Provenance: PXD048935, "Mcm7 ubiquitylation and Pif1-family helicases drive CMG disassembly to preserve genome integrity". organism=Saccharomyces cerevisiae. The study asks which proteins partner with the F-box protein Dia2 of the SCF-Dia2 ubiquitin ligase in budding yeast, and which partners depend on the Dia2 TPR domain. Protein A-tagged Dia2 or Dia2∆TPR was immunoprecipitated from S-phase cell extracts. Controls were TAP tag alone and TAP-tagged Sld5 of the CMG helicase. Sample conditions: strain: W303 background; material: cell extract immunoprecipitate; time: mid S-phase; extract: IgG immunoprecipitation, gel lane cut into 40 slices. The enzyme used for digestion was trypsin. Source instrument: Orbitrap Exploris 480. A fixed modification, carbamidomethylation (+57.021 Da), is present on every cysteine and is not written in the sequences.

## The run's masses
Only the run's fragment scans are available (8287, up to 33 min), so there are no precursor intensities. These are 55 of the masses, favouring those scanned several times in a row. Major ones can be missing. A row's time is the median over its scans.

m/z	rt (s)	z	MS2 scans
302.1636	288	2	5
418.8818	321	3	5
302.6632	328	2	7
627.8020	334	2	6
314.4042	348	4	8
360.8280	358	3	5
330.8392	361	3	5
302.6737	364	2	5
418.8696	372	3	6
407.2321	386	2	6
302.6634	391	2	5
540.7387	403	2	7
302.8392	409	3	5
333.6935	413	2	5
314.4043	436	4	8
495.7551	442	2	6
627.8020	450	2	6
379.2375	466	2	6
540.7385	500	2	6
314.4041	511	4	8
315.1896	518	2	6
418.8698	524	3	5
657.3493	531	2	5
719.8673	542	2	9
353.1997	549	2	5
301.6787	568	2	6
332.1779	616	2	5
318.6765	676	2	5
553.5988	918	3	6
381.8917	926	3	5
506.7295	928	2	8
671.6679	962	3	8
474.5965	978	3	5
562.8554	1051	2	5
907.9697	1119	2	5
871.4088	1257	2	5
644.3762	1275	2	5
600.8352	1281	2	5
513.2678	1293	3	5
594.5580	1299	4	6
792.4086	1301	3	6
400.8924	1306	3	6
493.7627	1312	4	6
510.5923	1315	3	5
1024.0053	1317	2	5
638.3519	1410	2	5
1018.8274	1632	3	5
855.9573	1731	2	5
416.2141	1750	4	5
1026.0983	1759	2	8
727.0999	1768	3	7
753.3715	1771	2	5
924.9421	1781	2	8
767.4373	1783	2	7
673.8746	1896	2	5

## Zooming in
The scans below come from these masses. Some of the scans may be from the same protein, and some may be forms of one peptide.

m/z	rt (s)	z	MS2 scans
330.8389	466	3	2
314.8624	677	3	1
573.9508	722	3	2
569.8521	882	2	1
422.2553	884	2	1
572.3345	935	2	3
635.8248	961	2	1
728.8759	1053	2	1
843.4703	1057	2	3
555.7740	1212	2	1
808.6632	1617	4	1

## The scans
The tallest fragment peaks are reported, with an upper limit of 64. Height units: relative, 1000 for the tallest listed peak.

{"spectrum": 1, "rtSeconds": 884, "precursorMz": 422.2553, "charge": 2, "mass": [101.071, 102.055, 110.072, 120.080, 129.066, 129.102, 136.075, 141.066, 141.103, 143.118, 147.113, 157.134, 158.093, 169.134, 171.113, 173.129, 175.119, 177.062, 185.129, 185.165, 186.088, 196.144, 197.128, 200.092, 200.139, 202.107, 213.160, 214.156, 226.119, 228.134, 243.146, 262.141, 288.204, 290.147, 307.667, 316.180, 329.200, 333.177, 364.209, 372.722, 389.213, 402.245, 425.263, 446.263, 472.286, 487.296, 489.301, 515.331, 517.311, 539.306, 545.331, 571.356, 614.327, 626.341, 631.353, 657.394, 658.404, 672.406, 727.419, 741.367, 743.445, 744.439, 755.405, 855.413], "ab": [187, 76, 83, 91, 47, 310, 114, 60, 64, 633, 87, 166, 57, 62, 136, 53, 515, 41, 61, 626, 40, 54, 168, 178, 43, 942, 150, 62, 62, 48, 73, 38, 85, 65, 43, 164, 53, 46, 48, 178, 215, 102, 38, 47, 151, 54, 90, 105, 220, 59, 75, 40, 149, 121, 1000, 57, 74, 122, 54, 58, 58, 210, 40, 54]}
Proposed peptide: VINKVDR
Reliability: confident, 99%
Source protein: Elongation factor 2 (EFT1, P32324)
Fragment assignments: y1-NH3 = 158.093, y1 = 175.119, a2 = 185.165, internal IN-CO = 200.139, b2 = 213.160, internal IN = 228.134, internal NK = 243.146, y2 = 290.147, y5-NH3²⁺ = 307.667, y5²⁺ = 316.180, y6-NH3²⁺ = 364.209, y6²⁺ = 372.722, y3 = 389.213, y4 = 517.311, y5-NH3 = 614.327, y5 = 631.353, y6 = 744.439

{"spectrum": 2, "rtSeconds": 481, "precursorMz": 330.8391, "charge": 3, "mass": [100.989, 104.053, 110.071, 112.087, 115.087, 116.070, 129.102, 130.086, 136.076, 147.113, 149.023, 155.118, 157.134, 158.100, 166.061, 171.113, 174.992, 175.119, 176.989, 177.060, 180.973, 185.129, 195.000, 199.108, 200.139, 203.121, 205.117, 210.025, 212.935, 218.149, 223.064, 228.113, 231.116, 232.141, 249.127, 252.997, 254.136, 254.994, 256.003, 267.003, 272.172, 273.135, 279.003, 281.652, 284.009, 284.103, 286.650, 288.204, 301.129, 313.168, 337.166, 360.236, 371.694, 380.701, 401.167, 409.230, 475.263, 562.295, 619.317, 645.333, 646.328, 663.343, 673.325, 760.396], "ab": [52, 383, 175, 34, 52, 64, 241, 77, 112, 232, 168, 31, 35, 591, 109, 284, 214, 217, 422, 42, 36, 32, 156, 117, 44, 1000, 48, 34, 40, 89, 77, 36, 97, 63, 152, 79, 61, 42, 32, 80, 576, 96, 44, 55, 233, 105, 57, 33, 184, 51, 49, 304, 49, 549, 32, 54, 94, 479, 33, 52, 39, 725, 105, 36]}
Proposed peptide: MVPTSDKGR
Reliability: confident, 99%
Source protein: Elongation factor 2 (EFT1, P32324)
Fragment assignments: immonium M = 104.053, immonium R-NH3 = 112.087, internal PT-CO = 171.113, y1 = 175.119, internal PT = 199.108, a2 = 203.121, b2 = 231.116, y2 = 232.141, y7³⁺ = 254.136, y5-NH3²⁺ = 273.135, y5²⁺ = 281.652, y3 = 360.236, y7-H2O²⁺ = 371.694, y7²⁺ = 380.701, internal PTSD = 401.167, y4 = 475.263, y5 = 562.295, y6-H2O = 645.333, y6 = 663.343, y7 = 760.396

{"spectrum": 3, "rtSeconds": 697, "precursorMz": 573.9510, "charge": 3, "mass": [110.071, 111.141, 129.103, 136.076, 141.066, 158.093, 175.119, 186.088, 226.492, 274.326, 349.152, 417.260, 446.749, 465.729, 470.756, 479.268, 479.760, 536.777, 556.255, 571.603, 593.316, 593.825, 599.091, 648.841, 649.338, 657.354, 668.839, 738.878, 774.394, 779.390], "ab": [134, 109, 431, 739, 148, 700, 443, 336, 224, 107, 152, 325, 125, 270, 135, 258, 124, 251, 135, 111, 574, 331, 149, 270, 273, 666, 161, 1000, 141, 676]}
Proposed peptide: not identified

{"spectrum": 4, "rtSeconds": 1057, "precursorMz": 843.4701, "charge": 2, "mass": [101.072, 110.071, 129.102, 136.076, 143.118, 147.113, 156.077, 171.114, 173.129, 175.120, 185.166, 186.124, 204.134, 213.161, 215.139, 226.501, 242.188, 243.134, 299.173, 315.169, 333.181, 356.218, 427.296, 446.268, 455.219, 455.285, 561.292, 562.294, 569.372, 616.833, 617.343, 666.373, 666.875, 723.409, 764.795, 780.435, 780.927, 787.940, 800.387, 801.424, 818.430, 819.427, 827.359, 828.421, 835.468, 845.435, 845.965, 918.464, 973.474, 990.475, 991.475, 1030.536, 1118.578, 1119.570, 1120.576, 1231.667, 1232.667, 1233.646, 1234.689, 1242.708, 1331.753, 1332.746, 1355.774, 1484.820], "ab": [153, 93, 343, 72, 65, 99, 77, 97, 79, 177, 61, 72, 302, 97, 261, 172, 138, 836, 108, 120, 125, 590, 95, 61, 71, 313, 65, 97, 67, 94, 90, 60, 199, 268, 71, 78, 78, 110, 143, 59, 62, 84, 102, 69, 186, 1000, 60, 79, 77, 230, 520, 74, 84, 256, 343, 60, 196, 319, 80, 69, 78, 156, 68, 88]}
Proposed peptide: LEIVLKGDEKDLEGK
Reliability: confident, 99%
Source protein: Elongation factor 2 (EFT1, P32324)
Fragment assignments: y1-H2O = 129.102, y1 = 147.113, y2-H2O = 186.124, y2 = 204.134, a2 = 215.139, b2 = 243.134, y3-H2O = 315.169, y3 = 333.181, b3 = 356.218, a4 = 427.296, y4 = 446.268, b4 = 455.285, y5 = 561.292, y7 = 818.430, y9 = 990.475, y10 = 1118.578, y11 = 1231.667

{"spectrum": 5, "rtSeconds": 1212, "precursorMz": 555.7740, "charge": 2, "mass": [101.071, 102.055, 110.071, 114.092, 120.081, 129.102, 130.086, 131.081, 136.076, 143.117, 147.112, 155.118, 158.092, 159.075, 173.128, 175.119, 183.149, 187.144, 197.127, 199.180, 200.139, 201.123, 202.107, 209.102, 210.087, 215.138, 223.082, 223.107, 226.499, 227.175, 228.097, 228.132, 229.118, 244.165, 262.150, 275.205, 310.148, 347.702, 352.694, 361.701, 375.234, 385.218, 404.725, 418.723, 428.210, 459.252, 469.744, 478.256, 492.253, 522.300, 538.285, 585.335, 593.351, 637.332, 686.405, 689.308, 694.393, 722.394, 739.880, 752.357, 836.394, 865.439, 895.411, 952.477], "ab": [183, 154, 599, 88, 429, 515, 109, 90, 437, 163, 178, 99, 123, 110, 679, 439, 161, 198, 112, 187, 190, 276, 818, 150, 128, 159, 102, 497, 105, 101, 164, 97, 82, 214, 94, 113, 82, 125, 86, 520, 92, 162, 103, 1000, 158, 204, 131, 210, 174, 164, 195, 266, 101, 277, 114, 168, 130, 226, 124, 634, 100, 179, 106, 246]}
Proposed peptide: ASSLDDFISR
Reliability: confident, 99%
Source protein: SMY2 homolog 2 (SYH1, Q02875)
Fragment assignments: immonium F = 120.081, a2 = 131.081, y1-NH3 = 158.092, b2 = 159.075, y1 = 175.119, b3-H2O = 228.097, y2 = 262.150, y3 = 375.234, y4 = 522.300, y5 = 637.332, y6 = 752.357, y7 = 865.439, y8 = 952.477

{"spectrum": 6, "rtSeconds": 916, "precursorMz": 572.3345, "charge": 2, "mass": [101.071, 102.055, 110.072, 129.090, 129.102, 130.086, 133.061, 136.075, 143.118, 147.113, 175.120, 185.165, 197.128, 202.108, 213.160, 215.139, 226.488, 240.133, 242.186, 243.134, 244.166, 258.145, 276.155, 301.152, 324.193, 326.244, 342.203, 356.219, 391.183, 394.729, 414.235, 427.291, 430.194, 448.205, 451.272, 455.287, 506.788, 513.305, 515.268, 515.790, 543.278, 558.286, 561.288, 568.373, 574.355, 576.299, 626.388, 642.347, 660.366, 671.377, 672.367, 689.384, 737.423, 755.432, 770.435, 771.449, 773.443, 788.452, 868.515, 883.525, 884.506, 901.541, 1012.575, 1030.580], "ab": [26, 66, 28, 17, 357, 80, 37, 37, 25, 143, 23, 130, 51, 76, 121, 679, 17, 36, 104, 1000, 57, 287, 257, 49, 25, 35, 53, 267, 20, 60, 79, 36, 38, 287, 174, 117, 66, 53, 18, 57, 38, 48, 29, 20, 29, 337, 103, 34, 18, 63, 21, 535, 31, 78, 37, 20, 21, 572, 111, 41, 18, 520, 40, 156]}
Against scan 4, this peptide measures about 542.27 Da lighter. Shared peaks include that scan's b2, b3, b4 and y1. Shifted by that mass: that scan's y7 to 276.155 (y2 here), y9 to 448.205 (y4 here), y10 to 576.299 (y5 here), y11 to 689.384 (y6 here).
Proposed peptide: LEIVLKGDEK
Reliability: confident, 99%
Source protein: Elongation factor 2 (EFT1, P32324)
Fragment assignments: immonium E = 102.055, y1-H2O = 129.102, y1-NH3 = 130.086, y1 = 147.113, internal IV-CO = 185.165, internal IV = 213.160, a2 = 215.139, internal LK = 242.186, b2 = 243.134, y2-H2O = 258.145, y2 = 276.155, internal KGD = 301.152, internal EIV-H2O = 324.193, internal IVL = 326.244, internal EIV = 342.203, b3 = 356.219, y3 = 391.183, y7²⁺ = 394.729, internal LKGD = 414.235, a4 = 427.291, y4-H2O = 430.194, y4 = 448.205, y8²⁺ = 451.272, b4 = 455.287, y9-H2O²⁺ = 506.788, y9²⁺ = 515.790, y5-H2O = 558.286, b5 = 568.373, y5 = 576.299, y6-H2O = 671.377, y6 = 689.384, y7-H2O = 770.435, y7 = 788.452, b8 = 868.515, y8-H2O = 883.525, y8-NH3 = 884.506, y8 = 901.541, y9-H2O = 1012.575, y9 = 1030.580

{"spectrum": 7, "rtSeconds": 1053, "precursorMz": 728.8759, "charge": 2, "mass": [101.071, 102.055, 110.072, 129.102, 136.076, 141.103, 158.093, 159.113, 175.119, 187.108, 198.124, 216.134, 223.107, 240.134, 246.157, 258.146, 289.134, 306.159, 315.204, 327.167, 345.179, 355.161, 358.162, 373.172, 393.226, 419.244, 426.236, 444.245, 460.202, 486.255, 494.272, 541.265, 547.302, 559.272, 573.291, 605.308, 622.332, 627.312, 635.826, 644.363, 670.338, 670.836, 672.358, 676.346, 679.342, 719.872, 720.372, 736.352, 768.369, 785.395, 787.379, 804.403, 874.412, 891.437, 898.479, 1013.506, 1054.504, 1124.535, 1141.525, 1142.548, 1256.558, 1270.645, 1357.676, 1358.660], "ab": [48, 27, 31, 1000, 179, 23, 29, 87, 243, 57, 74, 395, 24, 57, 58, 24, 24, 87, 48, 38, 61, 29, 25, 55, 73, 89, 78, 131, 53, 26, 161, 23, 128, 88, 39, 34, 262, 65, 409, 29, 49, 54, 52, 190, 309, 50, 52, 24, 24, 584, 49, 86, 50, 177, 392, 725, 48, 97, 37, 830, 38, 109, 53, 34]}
Proposed peptide: VSKEDLYQTFAR
Reliability: confident, 99%
Source protein: Elongation factor 2 (EFT1, P32324)
Fragment assignments: immonium Q = 101.071, immonium E = 102.055, immonium Y = 136.076, y1-NH3 = 158.093, a2 = 159.113, y1 = 175.119, b2 = 187.108, internal SK-H2O = 198.124, internal SK = 216.134, internal KE-H2O = 240.134, y2 = 246.157, internal KE = 258.146, b3 = 315.204, internal SKE-H2O = 327.167, internal SKE = 345.179, internal KED-H2O = 355.161, internal EDL = 358.162, internal KED = 373.172, y3 = 393.226, b4-H2O = 426.236, b4 = 444.245, internal SKED = 460.202, internal KEDL = 486.255, y4 = 494.272, b5-H2O = 541.265, b5 = 559.272, y5-NH3 = 605.308, y5 = 622.332, y10-NH3²⁺ = 627.312, y10²⁺ = 635.826, a6 = 644.363, y11-H2O²⁺ = 670.338, y11-H2O²⁺ isotope = 670.836, b6 = 672.358, y11²⁺ = 679.342, precursor-H2O²⁺ = 719.872, precursor-H2O²⁺ isotope = 720.372, y6-NH3 = 768.369, y6 = 785.395, y7 = 898.479, y8 = 1013.506, y9-H2O = 1124.535, y9 = 1142.548, y10 = 1270.645, y11 = 1357.676

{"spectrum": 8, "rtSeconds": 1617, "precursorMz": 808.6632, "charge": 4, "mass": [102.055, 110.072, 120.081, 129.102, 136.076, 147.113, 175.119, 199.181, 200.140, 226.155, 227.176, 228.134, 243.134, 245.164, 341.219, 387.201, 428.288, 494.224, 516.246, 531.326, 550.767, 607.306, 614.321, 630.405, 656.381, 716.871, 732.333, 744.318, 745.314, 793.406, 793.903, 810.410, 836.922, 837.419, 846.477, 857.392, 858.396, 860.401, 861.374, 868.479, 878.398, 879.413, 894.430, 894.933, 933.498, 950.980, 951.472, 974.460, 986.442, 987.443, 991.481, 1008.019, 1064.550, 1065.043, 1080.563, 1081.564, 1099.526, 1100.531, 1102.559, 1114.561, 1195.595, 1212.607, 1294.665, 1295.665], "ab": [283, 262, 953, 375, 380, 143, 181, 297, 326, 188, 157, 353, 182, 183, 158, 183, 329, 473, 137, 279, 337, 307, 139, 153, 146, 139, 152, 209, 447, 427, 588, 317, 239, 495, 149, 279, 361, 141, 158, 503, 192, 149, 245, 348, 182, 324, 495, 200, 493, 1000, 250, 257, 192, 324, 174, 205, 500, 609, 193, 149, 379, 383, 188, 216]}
Proposed peptide: QKTDGNSFLINLIDSPGHVDFSSEVTAALR
Reliability: confident, 99%
Source protein: Elongation factor 2 (EFT1, P32324)
Fragment assignments: immonium E = 102.055, immonium H = 110.072, b2-H2O²⁺ = 120.081, y1 = 175.119, internal LIN = 341.219, y5 = 531.326, y6 = 630.405, y15²⁺ = 793.406, y15²⁺ isotope = 793.903, y16²⁺ = 836.922, y8 = 846.477, b8-H2O = 860.401, b8-NH3 = 861.374, b8 = 878.398, y17²⁺ = 894.430, y17²⁺ isotope = 894.933, y9 = 933.498, y18²⁺ = 950.980, b9-NH3 = 974.460, b9 = 991.481, y20²⁺ = 1064.550, y20²⁺ isotope = 1065.043, y10 = 1080.563, y10 isotope = 1081.564, y11 = 1195.595, y12 = 1294.665, y12 isotope = 1295.665

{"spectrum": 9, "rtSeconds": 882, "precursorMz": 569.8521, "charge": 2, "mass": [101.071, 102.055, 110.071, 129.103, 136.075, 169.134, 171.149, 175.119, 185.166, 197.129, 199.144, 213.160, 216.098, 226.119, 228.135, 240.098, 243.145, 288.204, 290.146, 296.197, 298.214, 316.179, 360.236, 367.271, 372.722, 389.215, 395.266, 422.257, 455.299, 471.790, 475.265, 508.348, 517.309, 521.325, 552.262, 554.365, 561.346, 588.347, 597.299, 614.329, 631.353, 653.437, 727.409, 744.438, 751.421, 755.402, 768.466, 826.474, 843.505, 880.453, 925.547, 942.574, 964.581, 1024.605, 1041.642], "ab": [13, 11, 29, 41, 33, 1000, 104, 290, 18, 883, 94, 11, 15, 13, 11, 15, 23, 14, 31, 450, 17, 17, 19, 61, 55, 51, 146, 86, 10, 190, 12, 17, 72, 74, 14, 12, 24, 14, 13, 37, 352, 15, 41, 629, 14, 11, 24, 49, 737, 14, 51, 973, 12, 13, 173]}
Against scan 1, this peptide measures about 295.19 Da heavier. Shared peaks include scan 1's y1, y2, y3, y4, y5, y5²⁺, y6 and y6²⁺. Shifted by that mass: that scan's b2 to 508.348 (b5 here).
Proposed peptide: PVVVINKVDR
Reliability: confident, 99%
Source protein: Elongation factor 2 (EFT1, P32324)
Fragment assignments: a2 = 169.134, internal VV-CO = 171.149, y1 = 175.119, internal VI-CO = 185.166, b2 = 197.129, internal VV = 199.144, internal VI = 213.160, internal IN = 228.135, internal NK = 243.145, y2 = 290.146, b3 = 296.197, internal VVV = 298.214, y5²⁺ = 316.179, a4 = 367.271, y6²⁺ = 372.722, y3 = 389.215, b4 = 395.266, y7²⁺ = 422.257, internal VINK = 455.299, y8²⁺ = 471.790, b5 = 508.348, y4 = 517.309, y9²⁺ = 521.325, y5-NH3 = 614.329, y5 = 631.353, y6-NH3 = 727.409, y6 = 744.438, y7-NH3 = 826.474, y7 = 843.505, y8-NH3 = 925.547, y8 = 942.574, b9 = 964.581, y9 = 1041.642

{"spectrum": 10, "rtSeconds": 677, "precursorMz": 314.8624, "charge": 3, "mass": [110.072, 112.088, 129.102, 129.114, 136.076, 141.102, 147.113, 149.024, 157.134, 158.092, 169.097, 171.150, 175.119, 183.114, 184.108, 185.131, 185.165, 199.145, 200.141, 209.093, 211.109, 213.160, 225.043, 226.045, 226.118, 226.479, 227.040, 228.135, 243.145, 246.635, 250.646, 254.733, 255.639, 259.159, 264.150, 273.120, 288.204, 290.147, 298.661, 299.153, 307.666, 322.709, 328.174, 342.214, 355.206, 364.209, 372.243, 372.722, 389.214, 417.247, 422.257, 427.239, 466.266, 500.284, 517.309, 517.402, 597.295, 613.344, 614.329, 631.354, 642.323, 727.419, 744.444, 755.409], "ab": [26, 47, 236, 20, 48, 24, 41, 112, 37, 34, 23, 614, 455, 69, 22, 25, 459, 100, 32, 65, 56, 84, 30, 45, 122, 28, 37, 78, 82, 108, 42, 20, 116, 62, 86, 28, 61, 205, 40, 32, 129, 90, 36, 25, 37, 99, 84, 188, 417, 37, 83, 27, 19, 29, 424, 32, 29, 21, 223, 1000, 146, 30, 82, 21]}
Compared with scan 1, this peptide measures about 99.07 Da heavier. The peaks in common include that scan's y1, y2, y3, y4, y5, y6 and y6²⁺.
Proposed peptide: VVINKVDR
Reliability: confident, 99%
Source protein: Elongation factor 2 (EFT1, P32324)
Fragment assignments: immonium R-NH3 = 112.088, immonium R = 129.114, y1-NH3 = 158.092, a2 = 171.150, y1 = 175.119, internal VI-CO = 185.165, b2 = 199.145, internal IN-CO = 200.141, internal VI = 213.160, internal IN = 228.135, internal NK = 243.145, y4-NH3²⁺ = 250.646, y4²⁺ = 259.159, y2-NH3 = 273.120, y2 = 290.147, y5-NH3²⁺ = 307.666, internal NKV = 342.214, y6-NH3²⁺ = 364.209, y6²⁺ = 372.722, y3 = 389.214, y7²⁺ = 422.257, y4-NH3 = 500.284, y4 = 517.309, y5-H2O = 613.344, y5-NH3 = 614.329, y5 = 631.354, y6 = 744.444

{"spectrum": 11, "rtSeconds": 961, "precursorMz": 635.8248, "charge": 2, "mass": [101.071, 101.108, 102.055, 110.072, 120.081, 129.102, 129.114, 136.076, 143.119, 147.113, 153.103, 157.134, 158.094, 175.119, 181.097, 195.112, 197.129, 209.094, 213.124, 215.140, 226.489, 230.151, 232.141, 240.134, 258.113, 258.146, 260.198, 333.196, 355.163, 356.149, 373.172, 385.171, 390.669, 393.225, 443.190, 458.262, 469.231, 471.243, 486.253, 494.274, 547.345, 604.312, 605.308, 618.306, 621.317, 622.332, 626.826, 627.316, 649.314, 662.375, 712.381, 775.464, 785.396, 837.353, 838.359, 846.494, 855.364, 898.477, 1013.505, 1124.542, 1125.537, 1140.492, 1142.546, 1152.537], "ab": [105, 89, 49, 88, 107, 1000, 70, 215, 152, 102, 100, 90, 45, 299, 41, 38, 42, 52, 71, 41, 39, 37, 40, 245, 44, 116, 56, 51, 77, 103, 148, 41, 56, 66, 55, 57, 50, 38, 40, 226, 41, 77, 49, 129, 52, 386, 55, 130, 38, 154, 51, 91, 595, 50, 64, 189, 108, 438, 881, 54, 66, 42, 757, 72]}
Relative to scan 7, this peptide measures about 186.10 Da lighter. Recurring here: scan 7's y1, y3, y4, y5, y6, y7, y8 and y9. Moved by the same mass: that scan's b4 to 258.146 (b2 here), b5 to 373.172 (b3 here), b6 to 486.253 (b4 here).
Proposed peptide: KEDLYQTFAR
Reliability: confident, 99%
Source protein: Elongation factor 2 (EFT1, P32324)
Fragment assignments: immonium Q = 101.071, a1 = 101.108, immonium E = 102.055, immonium F = 120.081, immonium R = 129.114, immonium Y = 136.076, y1-NH3 = 158.094, y1 = 175.119, a2 = 230.151, b2-H2O = 240.134, b2 = 258.146, b3-H2O = 355.163, b3-NH3 = 356.149, b3 = 373.172, y3 = 393.225, a4 = 458.262, b4-NH3 = 469.231, b4 = 486.253, y4 = 494.274, y5-H2O = 604.312, y5-NH3 = 605.308, y5 = 622.332, precursor-H2O²⁺ = 626.826, precursor-NH3²⁺ = 627.316, b5 = 649.314, y6 = 785.396, y7 = 898.477, y8 = 1013.505, y9-H2O = 1124.542, y9-H2O isotope = 1125.537, y9 = 1142.546

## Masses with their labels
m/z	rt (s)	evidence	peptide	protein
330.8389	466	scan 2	MVPTSDKGR	EFT1
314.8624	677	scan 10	VVINKVDR	EFT1
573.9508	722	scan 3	unassigned	-
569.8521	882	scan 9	PVVVINKVDR	EFT1
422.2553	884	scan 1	VINKVDR	EFT1
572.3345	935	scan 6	LEIVLKGDEK	EFT1
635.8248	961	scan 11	KEDLYQTFAR	EFT1
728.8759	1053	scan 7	VSKEDLYQTFAR	EFT1
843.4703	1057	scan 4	LEIVLKGDEKDLEGK	EFT1
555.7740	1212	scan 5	ASSLDDFISR	SYH1
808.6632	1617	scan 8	QKTDGNSFLINLIDSPGHVDFSSEVTAALR	EFT1

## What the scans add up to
- Scans 1, 2, 4, 6, 7, 8, 9, 10 and 11: 9 peptides of Elongation factor 2 (EFT1, P32324). These scans cover residues 91-120, 153-162, 169-180, 303-317 and 385-393 of its 842 residues.